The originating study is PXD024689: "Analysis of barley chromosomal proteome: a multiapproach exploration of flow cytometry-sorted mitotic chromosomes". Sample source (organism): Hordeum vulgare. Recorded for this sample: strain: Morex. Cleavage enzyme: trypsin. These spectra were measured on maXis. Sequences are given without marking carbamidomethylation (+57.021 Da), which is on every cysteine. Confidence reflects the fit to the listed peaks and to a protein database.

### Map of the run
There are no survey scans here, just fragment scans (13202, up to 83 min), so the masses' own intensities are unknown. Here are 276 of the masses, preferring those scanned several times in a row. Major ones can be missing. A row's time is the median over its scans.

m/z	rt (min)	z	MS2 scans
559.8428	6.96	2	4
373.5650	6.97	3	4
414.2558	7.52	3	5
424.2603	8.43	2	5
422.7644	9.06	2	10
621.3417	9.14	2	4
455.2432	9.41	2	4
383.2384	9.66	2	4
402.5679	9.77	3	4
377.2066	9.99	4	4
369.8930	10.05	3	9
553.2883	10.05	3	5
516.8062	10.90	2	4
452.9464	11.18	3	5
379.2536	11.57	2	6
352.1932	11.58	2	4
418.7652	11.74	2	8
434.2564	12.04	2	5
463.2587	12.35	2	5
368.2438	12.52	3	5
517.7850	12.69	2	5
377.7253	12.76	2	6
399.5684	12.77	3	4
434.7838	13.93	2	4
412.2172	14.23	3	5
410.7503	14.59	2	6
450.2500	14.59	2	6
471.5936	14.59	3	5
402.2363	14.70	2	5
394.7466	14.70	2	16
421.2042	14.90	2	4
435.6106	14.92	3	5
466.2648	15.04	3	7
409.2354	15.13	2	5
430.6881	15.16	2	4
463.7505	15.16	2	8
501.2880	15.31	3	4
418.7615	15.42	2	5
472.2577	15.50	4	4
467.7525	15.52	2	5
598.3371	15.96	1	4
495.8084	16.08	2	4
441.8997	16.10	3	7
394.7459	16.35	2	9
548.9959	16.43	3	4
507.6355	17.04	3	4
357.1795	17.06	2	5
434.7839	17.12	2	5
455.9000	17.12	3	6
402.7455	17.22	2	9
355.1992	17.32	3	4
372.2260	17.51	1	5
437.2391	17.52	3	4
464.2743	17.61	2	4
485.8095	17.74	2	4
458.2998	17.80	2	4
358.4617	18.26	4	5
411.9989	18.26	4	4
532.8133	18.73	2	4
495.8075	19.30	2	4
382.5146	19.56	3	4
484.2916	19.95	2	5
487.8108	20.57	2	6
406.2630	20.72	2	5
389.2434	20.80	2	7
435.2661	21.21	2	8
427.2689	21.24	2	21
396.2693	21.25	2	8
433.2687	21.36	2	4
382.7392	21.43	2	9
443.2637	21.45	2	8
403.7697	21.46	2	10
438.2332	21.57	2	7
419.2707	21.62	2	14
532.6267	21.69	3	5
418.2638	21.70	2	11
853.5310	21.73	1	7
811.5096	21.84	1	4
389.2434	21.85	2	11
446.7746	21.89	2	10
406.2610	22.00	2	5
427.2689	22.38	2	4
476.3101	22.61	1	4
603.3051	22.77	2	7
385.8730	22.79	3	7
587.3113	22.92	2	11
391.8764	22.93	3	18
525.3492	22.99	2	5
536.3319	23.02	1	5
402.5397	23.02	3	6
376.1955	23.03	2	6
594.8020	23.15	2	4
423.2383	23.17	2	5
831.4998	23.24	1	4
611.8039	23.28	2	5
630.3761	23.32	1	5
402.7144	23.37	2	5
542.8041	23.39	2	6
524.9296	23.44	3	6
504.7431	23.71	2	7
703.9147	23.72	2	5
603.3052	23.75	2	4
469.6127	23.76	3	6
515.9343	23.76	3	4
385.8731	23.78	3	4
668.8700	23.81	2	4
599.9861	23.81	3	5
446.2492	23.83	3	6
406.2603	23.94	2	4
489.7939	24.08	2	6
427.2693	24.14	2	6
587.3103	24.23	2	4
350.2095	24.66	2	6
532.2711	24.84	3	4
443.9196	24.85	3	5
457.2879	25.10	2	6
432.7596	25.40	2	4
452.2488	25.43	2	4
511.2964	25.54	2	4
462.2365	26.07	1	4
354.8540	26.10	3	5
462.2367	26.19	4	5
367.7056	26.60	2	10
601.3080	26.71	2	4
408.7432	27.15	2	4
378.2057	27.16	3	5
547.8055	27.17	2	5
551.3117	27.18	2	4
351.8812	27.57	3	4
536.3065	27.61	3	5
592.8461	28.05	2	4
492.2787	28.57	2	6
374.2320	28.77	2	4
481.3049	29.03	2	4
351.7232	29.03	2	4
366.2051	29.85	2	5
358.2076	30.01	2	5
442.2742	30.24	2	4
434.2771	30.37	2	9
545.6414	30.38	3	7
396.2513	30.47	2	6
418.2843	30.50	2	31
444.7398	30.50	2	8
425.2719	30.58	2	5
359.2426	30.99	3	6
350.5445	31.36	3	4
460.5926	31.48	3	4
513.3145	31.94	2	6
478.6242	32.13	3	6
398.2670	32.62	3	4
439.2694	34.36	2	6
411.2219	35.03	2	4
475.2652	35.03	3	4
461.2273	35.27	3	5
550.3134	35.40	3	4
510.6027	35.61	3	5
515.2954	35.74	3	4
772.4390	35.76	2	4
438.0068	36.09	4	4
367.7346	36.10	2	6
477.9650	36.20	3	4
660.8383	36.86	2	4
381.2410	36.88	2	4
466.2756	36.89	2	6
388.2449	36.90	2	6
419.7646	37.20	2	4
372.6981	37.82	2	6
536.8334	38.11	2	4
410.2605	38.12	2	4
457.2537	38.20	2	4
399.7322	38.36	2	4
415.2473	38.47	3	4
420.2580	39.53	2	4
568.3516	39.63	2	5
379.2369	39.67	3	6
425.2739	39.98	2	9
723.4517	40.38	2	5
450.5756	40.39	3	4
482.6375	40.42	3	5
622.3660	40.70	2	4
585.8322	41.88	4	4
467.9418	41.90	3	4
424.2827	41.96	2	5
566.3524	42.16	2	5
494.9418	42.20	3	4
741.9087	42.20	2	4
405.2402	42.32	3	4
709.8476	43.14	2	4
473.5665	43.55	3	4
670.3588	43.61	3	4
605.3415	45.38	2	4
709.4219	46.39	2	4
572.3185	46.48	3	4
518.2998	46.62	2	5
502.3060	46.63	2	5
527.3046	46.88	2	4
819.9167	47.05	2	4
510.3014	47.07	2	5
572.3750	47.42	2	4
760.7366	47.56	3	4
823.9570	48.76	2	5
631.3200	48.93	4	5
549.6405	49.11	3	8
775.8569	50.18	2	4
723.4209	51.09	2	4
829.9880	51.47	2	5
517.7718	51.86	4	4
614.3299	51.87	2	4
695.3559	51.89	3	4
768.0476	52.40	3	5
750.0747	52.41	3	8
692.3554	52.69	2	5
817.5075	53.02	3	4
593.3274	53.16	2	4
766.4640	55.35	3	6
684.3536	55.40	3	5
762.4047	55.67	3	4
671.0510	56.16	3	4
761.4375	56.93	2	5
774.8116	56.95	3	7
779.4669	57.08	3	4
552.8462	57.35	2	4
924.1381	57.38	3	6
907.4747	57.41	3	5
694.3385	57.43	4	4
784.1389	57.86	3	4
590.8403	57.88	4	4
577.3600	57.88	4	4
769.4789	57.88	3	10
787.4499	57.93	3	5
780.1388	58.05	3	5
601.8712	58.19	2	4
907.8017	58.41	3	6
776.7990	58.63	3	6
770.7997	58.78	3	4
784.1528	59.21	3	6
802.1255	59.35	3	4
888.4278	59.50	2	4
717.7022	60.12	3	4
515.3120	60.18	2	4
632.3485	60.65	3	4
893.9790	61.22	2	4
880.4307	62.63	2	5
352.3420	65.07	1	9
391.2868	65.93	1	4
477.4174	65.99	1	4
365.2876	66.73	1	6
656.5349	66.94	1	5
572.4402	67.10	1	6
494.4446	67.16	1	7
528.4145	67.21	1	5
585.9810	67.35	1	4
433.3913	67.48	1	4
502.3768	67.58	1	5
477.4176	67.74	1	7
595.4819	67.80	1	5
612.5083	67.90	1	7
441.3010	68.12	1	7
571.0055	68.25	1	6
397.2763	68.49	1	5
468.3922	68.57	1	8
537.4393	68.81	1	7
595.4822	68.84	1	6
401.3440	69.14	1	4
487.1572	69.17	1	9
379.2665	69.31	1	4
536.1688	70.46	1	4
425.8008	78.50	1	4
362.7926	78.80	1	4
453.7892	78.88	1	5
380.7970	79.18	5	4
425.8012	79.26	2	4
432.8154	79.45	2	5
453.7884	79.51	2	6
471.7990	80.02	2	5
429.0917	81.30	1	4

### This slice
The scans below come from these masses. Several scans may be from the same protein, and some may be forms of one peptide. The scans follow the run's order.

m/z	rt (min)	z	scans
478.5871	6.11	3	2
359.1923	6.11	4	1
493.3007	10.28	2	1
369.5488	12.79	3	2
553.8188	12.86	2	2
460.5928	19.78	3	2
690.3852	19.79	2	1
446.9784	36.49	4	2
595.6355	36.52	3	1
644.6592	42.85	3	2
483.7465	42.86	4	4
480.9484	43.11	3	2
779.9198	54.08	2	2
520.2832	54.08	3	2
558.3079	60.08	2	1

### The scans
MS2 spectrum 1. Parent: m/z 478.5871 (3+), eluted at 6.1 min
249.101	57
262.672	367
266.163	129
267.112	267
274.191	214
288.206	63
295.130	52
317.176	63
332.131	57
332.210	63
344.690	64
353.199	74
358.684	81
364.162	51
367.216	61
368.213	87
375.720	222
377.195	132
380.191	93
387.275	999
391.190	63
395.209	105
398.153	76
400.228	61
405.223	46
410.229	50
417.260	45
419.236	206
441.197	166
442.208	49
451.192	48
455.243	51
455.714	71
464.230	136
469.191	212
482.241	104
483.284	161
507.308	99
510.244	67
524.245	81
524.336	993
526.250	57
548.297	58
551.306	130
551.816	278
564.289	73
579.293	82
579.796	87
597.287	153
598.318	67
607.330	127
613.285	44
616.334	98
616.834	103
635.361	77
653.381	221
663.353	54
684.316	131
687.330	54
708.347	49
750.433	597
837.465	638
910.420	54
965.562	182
Peptide call: AMEHKSPEHLVR (prob. 99%)
From: glutathione transferase (GST6, Q8VWW3)
Fragment matches:
249.101,int EH-H2O
262.672,y4 2+
266.163,int HK
267.112,int EH
274.191,y2
332.131,b3
353.199,int HKS
364.162,int PEH
368.213,y9 3+
375.720,y6 2+
377.195,int EHK-H2O
387.275,y3
391.190,b7 2+
395.209,int EHK
398.153,int MEH
410.229,y7-H2O 2+
419.236,y7 2+
441.197,a4
455.714,b8 2+
469.191,b4
482.241,int EHKS
483.284,y8 2+
507.308,y4-NH3
524.245,b9 2+
524.336,y4
526.250,int MEHK
551.816,y9 2+
597.287,b5
607.330,y10-H2O 2+
616.334,y10 2+
616.834,y10 2+ 13C
653.381,y5
684.316,b6
750.433,y6
837.465,y7
910.420,b8
965.562,y8

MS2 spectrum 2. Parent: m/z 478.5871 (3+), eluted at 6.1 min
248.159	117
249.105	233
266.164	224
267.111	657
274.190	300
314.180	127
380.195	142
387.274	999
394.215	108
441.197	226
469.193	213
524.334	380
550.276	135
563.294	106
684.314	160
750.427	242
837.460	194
The same precursor as scan 1 and at about the same time. Shared peaks include that scan's b4, b6, y2, y3, y4, y6 and y7.
Peptide call: AMEHKSPEHLVR (prob. 99%)
From: glutathione transferase (GST6, Q8VWW3)
Fragment matches:
266.164,int HK
267.111,int EH
274.190,y2
380.195,int EHL
387.274,y3
441.197,a4
469.193,b4
524.334,y4
684.314,b6
750.427,y6
837.460,y7

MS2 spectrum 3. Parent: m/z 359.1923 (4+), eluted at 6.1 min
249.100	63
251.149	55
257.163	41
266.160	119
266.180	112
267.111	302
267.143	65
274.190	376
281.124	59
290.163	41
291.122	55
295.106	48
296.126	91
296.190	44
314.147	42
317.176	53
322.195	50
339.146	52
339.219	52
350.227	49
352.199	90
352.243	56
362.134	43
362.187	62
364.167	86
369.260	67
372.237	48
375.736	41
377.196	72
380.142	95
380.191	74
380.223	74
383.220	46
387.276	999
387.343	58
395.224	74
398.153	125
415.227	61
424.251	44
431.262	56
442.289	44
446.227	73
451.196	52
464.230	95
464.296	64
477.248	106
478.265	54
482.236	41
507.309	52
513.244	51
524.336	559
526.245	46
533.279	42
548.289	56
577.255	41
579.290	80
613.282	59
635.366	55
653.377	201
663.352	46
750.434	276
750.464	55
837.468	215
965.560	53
The same neutral mass as scan 1, in a different charge state and at about the same time. The peaks in common include that scan's y2, y3, y4, y5, y6, y7 and y8.
Peptide call: AMEHKSPEHLVR (prob. 99%)
From: glutathione transferase (GST6, Q8VWW3)
Fragment matches:
249.100,int EH-H2O
257.163,y2-NH3
267.111,int EH
274.190,y2
364.167,int PEH
380.142,int MEH-H2O
387.276,y3
398.153,int MEH
451.196,int SPEH
477.248,int PEHL
507.309,y4-NH3
524.336,y4
635.366,y5-H2O
653.377,y5
750.434,y6
837.468,y7
965.560,y8

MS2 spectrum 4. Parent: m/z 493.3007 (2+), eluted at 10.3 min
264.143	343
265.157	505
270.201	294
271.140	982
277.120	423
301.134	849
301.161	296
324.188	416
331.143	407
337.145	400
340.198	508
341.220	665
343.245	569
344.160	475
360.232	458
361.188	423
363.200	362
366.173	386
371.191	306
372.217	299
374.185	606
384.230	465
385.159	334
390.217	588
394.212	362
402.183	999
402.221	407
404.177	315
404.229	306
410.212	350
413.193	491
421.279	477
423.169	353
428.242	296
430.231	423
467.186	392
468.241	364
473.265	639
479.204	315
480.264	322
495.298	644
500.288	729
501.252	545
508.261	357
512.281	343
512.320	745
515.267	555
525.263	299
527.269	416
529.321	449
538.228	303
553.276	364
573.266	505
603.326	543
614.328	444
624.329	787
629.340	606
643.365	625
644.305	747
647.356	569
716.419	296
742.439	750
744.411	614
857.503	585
Peptide call: KLAAQMVPK (prob. 90%)
From: glutathione transferase (GST6, Q8VWW3)
Fragment matches:
363.200,b7-NH3 2+
495.298,b5-NH3
512.320,b5
643.365,b6
742.439,b7
744.411,y7
857.503,y8

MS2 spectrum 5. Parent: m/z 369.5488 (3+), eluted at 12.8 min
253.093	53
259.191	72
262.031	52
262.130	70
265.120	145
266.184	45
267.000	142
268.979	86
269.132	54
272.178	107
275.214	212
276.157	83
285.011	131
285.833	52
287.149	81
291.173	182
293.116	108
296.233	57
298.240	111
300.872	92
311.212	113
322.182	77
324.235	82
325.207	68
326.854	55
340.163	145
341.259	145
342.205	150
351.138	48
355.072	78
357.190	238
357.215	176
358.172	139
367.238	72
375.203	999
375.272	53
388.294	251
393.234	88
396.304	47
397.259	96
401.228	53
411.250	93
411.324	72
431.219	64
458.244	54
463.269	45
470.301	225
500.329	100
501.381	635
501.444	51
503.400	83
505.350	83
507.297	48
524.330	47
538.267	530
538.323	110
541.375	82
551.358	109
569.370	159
Peptide call: KVLEVYEAR (prob. 90%)
From: glutathione transferase (GST6, Q8VWW3)
Fragment matches:
341.259,b3
342.205,int VLE
357.190,y3-H2O
358.172,y3-NH3
375.203,y3
458.244,b8-NH3 2+
470.301,b4
538.267,y4
541.375,a5
551.358,b5-H2O
569.370,b5

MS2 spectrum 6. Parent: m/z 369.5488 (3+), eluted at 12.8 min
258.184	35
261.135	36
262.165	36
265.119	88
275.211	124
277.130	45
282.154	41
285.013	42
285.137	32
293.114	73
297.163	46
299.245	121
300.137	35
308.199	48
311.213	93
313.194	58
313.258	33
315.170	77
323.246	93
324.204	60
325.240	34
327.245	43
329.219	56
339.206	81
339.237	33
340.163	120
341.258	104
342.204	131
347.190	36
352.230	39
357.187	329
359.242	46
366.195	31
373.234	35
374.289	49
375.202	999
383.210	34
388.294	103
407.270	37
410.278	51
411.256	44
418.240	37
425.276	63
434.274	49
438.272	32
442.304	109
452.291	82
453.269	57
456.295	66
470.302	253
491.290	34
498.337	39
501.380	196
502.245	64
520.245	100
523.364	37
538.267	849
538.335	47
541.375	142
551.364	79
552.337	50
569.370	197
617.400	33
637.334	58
The same precursor as scan 5 and at about the same time. Shared peaks include scan 5's b3, b4, b5, y3 and y4.
Peptide call: KVLEVYEAR (prob. 85%)
From: glutathione transferase (GST6, Q8VWW3)
Fragment matches:
265.119,int YE-CO
293.114,int YE
323.246,b3-H2O
341.258,b3
342.204,int VLE
357.187,y3-H2O
375.202,y3
442.304,a4
452.291,b4-H2O
470.302,b4
538.267,y4
541.375,a5
551.364,b5-H2O
569.370,b5
637.334,y5

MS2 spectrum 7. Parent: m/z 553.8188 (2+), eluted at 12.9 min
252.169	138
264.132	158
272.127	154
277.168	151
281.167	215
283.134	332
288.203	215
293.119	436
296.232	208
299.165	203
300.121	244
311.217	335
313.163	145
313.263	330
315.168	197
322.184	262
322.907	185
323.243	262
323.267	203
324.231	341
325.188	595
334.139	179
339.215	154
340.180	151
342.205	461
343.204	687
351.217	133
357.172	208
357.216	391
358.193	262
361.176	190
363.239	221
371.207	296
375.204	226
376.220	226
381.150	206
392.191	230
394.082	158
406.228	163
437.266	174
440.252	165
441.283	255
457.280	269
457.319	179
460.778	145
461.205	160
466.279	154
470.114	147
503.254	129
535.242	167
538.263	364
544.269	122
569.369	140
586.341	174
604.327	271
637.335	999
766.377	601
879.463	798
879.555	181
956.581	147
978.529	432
The same neutral mass as scan 5, in a different charge state and at about the same time. Shared peaks include that scan's b5, y3 and y4.
Peptide call: KVLEVYEAR (prob. 99%)
From: glutathione transferase (GST6, Q8VWW3)
Fragment matches:
313.263,a3
323.243,b3-H2O
324.231,b3-NH3
342.205,int VLE
375.204,y3
538.263,y4
569.369,b5
637.335,y5
766.377,y6
879.463,y7
978.529,y8

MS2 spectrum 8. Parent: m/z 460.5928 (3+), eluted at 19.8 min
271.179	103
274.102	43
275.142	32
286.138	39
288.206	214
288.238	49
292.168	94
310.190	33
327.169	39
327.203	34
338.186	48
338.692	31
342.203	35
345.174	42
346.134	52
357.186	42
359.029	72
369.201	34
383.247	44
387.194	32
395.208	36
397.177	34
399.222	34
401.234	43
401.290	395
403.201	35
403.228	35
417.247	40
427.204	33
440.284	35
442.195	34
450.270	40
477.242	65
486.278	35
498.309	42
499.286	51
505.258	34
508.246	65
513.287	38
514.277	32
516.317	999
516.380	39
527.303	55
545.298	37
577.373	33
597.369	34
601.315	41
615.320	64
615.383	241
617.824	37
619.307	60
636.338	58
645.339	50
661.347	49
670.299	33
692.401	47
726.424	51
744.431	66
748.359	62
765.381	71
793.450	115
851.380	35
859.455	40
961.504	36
Peptide call: KYKTDEVDLLR (prob. 99%)
From: glutathione transferase (GST6, Q8VWW3)
Fragment matches:
271.179,y2-NH3
275.142,b2-NH3
288.206,y2
292.168,b2
342.203,int DLL
401.290,y3
498.309,y4-H2O
499.286,y4-NH3
508.246,int YKTD
516.317,y4
597.369,y5-H2O
615.383,y5
617.824,y10-NH3 2+
619.307,b5-NH3
636.338,b5
726.424,y6-H2O
744.431,y6
748.359,b6-NH3
765.381,b6
859.455,y7

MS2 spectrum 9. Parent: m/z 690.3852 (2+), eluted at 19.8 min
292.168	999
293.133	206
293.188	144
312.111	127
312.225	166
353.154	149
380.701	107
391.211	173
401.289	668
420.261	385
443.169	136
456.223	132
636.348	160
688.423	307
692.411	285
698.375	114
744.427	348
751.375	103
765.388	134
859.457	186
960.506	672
Same neutral mass as scan 8, in a different charge state and at about the same time. Shared peaks include scan 8's b2, b5, b6, y3, y6 and y7.
Peptide call: KYKTDEVDLLR (prob. 99%)
From: glutathione transferase (GST6, Q8VWW3)
Fragment matches:
292.168,b2
401.289,y3
420.261,b3
636.348,b5
744.427,y6
765.388,b6
859.457,y7
960.506,y8

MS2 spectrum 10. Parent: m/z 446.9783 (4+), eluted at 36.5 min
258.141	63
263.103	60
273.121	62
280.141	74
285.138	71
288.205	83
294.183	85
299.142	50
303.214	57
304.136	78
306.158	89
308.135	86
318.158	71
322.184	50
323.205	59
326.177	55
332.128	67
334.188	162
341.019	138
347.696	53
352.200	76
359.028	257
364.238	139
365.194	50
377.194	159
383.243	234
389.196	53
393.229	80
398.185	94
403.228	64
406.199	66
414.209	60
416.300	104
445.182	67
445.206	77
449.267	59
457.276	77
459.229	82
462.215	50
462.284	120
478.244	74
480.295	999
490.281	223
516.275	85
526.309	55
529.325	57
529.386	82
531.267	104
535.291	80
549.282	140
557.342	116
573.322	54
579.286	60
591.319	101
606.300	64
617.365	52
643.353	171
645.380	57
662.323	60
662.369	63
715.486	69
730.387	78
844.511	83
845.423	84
Peptide call: MATPHAALFDSYPHVK (prob. 90%)
From: glutathione transferase (GST6, Q8VWW3)
Fragment matches:
280.141,int HAA
304.136,b3
306.158,int PHA
322.184,y5 2+
334.188,int PHV
377.194,int PHAA
383.243,y3
393.229,int HAAL
398.185,int YPH
414.209,y7-H2O 2+
462.284,y4-H2O
480.295,y4
490.281,int PHAAL
643.353,y5
662.323,b7-H2O
730.387,y6
845.423,y7

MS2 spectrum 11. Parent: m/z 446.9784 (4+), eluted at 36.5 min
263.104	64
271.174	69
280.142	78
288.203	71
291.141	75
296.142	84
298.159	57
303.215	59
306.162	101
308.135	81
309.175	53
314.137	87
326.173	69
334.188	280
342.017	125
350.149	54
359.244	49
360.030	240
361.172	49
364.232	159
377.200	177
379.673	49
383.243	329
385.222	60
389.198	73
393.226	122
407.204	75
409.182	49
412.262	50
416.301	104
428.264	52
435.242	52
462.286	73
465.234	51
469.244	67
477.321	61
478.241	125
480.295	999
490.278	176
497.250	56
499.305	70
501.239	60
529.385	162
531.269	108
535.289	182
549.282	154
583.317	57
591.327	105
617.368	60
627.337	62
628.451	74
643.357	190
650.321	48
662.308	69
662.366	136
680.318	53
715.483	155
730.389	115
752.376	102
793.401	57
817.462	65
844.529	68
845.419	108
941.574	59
Same precursor as scan 10 and at about the same time. The peaks in common include that scan's y3, y4, y5, y6 and y7.
Peptide call: MATPHAALFDSYPHVK (prob. 90%)
From: glutathione transferase (GST6, Q8VWW3)
Fragment matches:
280.142,int HAA
296.142,b6-H2O 2+
334.188,int PHV
383.243,y3
393.226,int HAAL
407.204,int ATPH
462.286,y4-H2O
480.295,y4
490.278,int PHAAL
497.250,int YPHV
643.357,y5
662.308,b7-H2O
680.318,b7
730.389,y6
793.401,b8
845.419,y7

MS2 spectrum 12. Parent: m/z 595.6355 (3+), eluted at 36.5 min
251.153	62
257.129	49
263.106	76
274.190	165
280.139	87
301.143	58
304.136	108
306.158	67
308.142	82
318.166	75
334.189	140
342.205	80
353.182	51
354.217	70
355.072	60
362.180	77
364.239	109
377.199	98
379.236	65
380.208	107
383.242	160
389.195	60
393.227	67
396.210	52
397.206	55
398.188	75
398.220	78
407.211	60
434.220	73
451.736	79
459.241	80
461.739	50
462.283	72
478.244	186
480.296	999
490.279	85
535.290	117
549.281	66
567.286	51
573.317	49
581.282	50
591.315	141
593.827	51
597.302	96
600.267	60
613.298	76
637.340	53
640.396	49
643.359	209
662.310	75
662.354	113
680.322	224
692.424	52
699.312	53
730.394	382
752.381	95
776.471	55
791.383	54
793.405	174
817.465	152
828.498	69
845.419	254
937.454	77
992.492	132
Same neutral mass as scan 11, at another charge and at about the same time. The peaks in common include that scan's b7, b8, y3, y4, y5, y6 and y7.
Peptide call: MATPHAALFDSYPHVK (prob. 99%)
From: glutathione transferase (GST6, Q8VWW3)
Fragment matches:
263.106,int FD
304.136,b3
306.158,int PHA
334.189,int PHV
383.242,y3
393.227,int HAAL
397.206,b8 2+
398.188,int YPH
461.739,b9-H2O 2+
462.283,y4-H2O
480.296,y4
490.279,int PHAAL
643.359,y5
662.310,b7-H2O
680.322,b7
730.394,y6
793.405,b8
845.419,y7
992.492,y8

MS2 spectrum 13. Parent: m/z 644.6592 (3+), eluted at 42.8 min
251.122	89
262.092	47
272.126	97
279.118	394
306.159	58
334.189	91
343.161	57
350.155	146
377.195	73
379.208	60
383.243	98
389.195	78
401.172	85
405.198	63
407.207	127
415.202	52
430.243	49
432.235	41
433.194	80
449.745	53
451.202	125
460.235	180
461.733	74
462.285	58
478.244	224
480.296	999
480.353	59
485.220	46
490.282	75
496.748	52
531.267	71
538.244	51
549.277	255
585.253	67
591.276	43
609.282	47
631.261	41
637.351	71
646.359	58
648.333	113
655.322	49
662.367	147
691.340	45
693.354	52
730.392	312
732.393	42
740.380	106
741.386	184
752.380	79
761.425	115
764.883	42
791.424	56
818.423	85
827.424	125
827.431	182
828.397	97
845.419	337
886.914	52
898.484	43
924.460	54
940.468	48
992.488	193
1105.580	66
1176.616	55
Compared with scan 12, the neutral mass is about 147.07 Da heavier. Recurring here: scan 12's y3, y4, y6, y7 and y8. Moved by the same mass: scan 12's b3 to 451.202 (b4 here), b8 to 940.468 (b9 here).
Peptide call: FMATPHAALFDSYPHVK (prob. 99%)
From: glutathione transferase (GST6, Q8VWW3)
Fragment matches:
251.122,a2
279.118,b2
306.159,int PHA
334.189,int PHV
343.161,b6 2+
350.155,b3
377.195,int PHAA
383.243,y3
405.198,b8-H2O 2+
407.207,int ATPH
433.194,b4-H2O
451.202,b4
461.733,b9-H2O 2+
462.285,y4-H2O
480.296,y4
485.220,int SYPH
490.282,int PHAAL
496.748,y8 2+
637.351,int PHAALF
730.392,y6
741.386,y13 2+
818.423,y15-H2O 2+
827.424,y15 2+
828.397,y7-NH3
845.419,y7
940.468,b9
992.488,y8
1105.580,y9
1176.616,y10

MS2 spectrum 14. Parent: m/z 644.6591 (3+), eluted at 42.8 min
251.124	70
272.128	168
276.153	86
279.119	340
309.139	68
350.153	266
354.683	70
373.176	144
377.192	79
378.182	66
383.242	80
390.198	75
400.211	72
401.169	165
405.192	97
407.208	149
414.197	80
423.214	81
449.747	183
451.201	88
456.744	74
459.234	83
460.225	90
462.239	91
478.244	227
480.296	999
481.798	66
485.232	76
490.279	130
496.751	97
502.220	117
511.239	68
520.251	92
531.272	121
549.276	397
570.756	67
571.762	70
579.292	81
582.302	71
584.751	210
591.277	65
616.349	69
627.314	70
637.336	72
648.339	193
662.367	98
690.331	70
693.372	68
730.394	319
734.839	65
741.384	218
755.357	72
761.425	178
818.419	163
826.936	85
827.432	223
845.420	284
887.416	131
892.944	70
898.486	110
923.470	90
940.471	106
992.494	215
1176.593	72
The same precursor as scan 13 and at about the same time. Recurring here: scan 13's y4, y6, y7, y8, y8 2+, y10, y13 2+ and y15 2+.
Peptide call: FMATPHAALFDSYPHVK (prob. 99%)
From: glutathione transferase (GST6, Q8VWW3)
Fragment matches:
251.124,a2
279.119,b2
350.153,b3
383.242,y3
405.192,b8-H2O 2+
407.208,int ATPH
414.197,b8 2+
423.214,y7 2+
451.201,b4
480.296,y4
490.279,int PHAAL
496.751,y8 2+
730.394,y6
741.384,y13 2+
818.419,y15-H2O 2+
827.432,y15 2+
845.420,y7
892.944,y16 2+
940.471,b9
992.494,y8
1176.593,y10

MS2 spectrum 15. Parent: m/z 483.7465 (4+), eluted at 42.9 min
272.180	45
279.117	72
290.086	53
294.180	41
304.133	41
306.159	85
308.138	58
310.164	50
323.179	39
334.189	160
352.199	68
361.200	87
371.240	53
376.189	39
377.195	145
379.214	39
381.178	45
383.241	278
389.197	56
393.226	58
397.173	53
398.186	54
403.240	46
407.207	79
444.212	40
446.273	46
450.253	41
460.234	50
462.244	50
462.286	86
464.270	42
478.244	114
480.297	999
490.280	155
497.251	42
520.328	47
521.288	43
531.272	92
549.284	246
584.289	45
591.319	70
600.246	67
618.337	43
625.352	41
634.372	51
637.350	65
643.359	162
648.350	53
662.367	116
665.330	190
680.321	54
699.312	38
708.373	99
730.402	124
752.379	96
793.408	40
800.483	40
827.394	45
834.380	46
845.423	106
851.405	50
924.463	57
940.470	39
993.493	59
The same neutral mass as scan 13, at another charge and at about the same time. The peaks in common include scan 13's b2, b9, y3, y4, y6 and y7.
Peptide call: FMATPHAALFDSYPHVK (prob. 99%)
From: glutathione transferase (GST6, Q8VWW3)
Fragment matches:
279.117,b2
304.133,int MAT
306.159,int PHA
334.189,int PHV
376.189,int LFD
377.195,int PHAA
383.241,y3
393.226,int HAAL
398.186,int YPH
403.240,int AALF
407.207,int ATPH
462.244,y12 3+
462.286,y4-H2O
480.297,y4
490.280,int PHAAL
497.251,int YPHV
637.350,int PHAALF
643.359,y5
730.402,y6
827.394,b8
845.423,y7
940.470,b9

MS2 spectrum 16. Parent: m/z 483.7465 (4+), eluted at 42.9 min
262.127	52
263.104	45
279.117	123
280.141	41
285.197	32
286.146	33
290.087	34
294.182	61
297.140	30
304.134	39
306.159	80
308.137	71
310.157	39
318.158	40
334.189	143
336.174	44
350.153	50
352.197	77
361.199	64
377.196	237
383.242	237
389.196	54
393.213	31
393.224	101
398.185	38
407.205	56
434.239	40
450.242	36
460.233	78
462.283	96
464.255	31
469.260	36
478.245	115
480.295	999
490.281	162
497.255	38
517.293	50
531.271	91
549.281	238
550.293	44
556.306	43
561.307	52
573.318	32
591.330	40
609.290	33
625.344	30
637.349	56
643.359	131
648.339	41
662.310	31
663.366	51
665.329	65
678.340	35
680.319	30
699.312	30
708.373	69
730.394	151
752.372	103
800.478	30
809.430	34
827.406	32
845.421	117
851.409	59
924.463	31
The same precursor as scan 15 and at about the same time. The peaks in common include that scan's b2, y3, y4, y5, y6 and y7.
Peptide call: FMATPHAALFDSYPHVK (prob. 90%)
From: glutathione transferase (GST6, Q8VWW3)
Fragment matches:
279.117,b2
280.141,int HAA
304.134,int MAT
306.159,int PHA
334.189,int PHV
350.153,b3
377.196,int PHAA
383.242,y3
393.224,int HAAL
398.185,int YPH
407.205,int ATPH
462.283,y4-H2O
480.295,y4
490.281,int PHAAL
497.255,int YPHV
637.349,int PHAALF
643.359,y5
730.394,y6
845.421,y7

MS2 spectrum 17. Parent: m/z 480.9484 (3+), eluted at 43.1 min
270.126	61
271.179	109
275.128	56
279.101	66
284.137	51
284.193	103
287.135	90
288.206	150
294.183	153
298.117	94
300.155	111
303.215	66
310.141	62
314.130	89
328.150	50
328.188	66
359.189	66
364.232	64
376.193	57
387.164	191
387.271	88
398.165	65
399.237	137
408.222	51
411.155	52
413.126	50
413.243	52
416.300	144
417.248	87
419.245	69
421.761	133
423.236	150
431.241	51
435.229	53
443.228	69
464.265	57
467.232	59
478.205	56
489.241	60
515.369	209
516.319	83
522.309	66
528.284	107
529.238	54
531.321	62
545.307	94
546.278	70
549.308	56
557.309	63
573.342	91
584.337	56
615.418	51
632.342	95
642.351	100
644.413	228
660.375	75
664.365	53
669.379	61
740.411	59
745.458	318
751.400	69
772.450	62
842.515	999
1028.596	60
Peptide call: LVAEWPTEVIKR (prob. 99%)
From: Predicted protein (LOC123429495, F2EDQ7)
Fragment matches:
284.193,b3
300.155,int VAE
303.215,y2
310.141,int PTE-H2O
328.150,int PTE
364.232,y6-H2O 2+
413.243,b4
416.300,y3
421.761,y7 2+
515.369,y4
644.413,y5
664.365,y11 2+
745.458,y6
842.515,y7
1028.596,y8

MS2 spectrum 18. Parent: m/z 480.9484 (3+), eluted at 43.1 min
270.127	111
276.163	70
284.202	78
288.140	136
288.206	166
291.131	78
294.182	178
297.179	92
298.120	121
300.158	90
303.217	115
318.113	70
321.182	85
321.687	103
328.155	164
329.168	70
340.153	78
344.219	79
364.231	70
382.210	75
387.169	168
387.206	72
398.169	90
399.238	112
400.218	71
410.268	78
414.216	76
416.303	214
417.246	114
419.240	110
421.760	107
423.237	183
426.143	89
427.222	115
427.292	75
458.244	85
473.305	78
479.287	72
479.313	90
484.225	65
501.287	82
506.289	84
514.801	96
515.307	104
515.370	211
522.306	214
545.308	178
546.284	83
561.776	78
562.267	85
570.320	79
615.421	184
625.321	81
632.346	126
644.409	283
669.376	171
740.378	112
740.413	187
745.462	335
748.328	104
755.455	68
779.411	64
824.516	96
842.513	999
Same precursor as scan 17 and at about the same time. Recurring here: that scan's b3, y2, y3, y4, y5, y6, y7 and y7 2+.
Peptide call: LVAEWPTEVIKR (prob. 99%)
From: Predicted protein (LOC123429495, F2EDQ7)
Fragment matches:
284.202,b3
300.158,int VAE
303.217,y2
328.155,int PTE
364.231,y6-H2O 2+
387.169,int AEW
416.303,y3
421.760,y7 2+
427.222,int PTEV
484.225,int AEWP
506.289,y8-NH3 2+
514.801,y8 2+
515.307,y8 2+ 13C
515.370,y4
570.320,y9-H2O 2+
644.409,y5
745.462,y6
779.411,b7-H2O
842.513,y7

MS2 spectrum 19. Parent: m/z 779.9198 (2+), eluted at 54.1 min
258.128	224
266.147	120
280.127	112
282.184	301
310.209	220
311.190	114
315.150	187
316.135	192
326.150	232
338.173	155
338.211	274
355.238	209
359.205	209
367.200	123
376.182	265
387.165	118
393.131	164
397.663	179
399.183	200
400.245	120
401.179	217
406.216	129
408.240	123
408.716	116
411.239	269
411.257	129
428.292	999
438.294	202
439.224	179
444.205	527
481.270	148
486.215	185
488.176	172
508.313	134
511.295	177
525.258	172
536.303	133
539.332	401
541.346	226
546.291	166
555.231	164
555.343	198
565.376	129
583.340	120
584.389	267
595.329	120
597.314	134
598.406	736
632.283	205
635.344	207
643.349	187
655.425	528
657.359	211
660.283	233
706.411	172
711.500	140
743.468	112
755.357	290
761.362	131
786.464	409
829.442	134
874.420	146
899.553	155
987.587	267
Peptide call: AWWESLMARPAIK (prob. 99%)
From: glutathione transferase (GST6, Q8VWW3)
Fragment matches:
258.128,b2
282.184,int PAI
411.257,y4-NH3
428.292,y4
444.205,b3
555.231,b4-H2O
584.389,y5
632.283,a5
655.425,y6
660.283,b5
755.357,b6-H2O
786.464,y7
899.553,y8

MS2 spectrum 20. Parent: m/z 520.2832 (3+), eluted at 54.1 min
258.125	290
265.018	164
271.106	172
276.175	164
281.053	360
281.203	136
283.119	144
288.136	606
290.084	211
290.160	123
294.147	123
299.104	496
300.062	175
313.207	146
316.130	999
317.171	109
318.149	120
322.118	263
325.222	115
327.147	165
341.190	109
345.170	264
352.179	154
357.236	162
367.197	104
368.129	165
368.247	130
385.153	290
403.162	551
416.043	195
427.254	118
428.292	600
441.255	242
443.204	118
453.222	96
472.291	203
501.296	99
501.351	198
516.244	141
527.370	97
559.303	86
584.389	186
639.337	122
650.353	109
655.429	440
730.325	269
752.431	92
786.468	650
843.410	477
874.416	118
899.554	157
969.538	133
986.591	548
Same neutral mass as scan 19, at another charge and at about the same time. Recurring here: scan 19's b2, y4, y5, y6, y7 and y8.
Peptide call: AWWESLMARPAIK (prob. 99%)
From: glutathione transferase (GST6, Q8VWW3)
Fragment matches:
258.125,b2
385.153,int WES-H2O
403.162,int WES
428.292,y4
516.244,int WESL
584.389,y5
655.429,y6
786.468,y7
899.554,y8
986.591,y9

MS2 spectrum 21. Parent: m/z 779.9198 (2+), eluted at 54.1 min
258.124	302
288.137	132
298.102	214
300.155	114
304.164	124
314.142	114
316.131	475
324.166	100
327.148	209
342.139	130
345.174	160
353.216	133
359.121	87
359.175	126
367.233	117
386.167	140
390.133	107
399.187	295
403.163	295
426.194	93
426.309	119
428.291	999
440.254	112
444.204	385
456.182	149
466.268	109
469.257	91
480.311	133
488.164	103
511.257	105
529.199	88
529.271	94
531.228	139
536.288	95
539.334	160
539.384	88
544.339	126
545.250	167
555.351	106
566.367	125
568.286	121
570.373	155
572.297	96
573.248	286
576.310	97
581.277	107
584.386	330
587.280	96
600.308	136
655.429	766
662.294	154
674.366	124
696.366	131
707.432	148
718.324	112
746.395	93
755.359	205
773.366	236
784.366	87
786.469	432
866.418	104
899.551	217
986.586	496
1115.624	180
Same precursor as scan 19 and at about the same time. Recurring here: that scan's b2, b3, y4, y5, y6, y7 and y8.
Peptide call: AWWESLMARPAIK (prob. 99%)
From: glutathione transferase (GST6, Q8VWW3)
Fragment matches:
258.124,b2
288.137,int WE-CO
316.131,int WE
403.163,int WES
426.194,b3-H2O
428.291,y4
444.204,b3
545.250,a4
573.248,b4
584.386,y5
655.429,y6
755.359,b6-H2O
773.366,b6
786.469,y7
899.551,y8
986.586,y9
1115.624,y10

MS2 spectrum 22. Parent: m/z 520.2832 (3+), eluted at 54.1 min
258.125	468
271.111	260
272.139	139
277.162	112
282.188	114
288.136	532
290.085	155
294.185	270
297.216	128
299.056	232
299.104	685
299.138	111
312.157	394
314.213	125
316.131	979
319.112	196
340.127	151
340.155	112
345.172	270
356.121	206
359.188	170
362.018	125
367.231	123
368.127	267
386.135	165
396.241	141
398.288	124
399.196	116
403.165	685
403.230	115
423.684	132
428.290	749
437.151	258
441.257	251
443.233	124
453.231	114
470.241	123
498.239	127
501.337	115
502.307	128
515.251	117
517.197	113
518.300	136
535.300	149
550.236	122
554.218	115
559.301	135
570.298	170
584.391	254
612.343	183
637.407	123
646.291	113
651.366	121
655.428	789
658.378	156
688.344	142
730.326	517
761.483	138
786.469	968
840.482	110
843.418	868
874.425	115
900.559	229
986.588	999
Same precursor as scan 20 and at about the same time. The peaks in common include scan 20's b2, y4, y5, y6, y7 and y9.
Peptide call: AWWESLMARPAIK (prob. 99%)
From: glutathione transferase (GST6, Q8VWW3)
Fragment matches:
258.125,b2
314.213,y3-NH3
359.188,int MAR
403.165,int WES
428.290,y4
584.391,y5
655.428,y6
786.469,y7
986.588,y9

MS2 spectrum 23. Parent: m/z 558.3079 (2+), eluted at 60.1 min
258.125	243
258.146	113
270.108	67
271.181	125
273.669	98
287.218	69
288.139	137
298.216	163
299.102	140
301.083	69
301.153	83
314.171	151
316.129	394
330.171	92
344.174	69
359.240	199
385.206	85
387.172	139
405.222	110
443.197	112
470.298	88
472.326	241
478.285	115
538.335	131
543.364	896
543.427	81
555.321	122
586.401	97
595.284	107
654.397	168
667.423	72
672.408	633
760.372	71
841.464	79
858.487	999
Peptide call: AWWEALLAR (prob. 99%)
From: a variant or close relative of glutathione transferase (GST6, Q8VWW3)
Fragment matches:
258.125,b2
298.216,int ALL
314.171,int EAL
316.129,int WE
359.240,y3
472.326,y4
543.364,y5
654.397,y6-H2O
672.408,y6
841.464,y7-NH3
858.487,y7

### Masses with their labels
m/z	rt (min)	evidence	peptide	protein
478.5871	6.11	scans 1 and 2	AMEHKSPEHLVR	GST6
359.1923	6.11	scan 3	AMEHKSPEHLVR	GST6
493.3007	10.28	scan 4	KLAAQMVPK	GST6
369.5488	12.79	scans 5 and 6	KVLEVYEAR	GST6
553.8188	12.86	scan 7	KVLEVYEAR	GST6
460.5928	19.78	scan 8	KYKTDEVDLLR	GST6
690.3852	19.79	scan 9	KYKTDEVDLLR	GST6
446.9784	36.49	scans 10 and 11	MATPHAALFDSYPHVK	GST6
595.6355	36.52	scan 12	MATPHAALFDSYPHVK	GST6
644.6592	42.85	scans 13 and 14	FMATPHAALFDSYPHVK	GST6
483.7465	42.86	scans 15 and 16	FMATPHAALFDSYPHVK	GST6
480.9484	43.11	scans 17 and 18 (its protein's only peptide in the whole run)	LVAEWPTEVIKR	Predicted protein (F2EDQ7) (rests on one peptide)
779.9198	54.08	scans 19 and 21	AWWESLMARPAIK	GST6
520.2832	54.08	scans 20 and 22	AWWESLMARPAIK	GST6
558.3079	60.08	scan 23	AWWEALLAR	a variant or close relative of GST6

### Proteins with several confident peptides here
- Scans 1, 2, 3, 4, 5, 6, 7, 8, 9, 10, 11, 12, 13, 14, 15, 16, 19, 20, 21, 22 and 23: 8 peptides of glutathione transferase (GST6, Q8VWW3) or of its close relatives.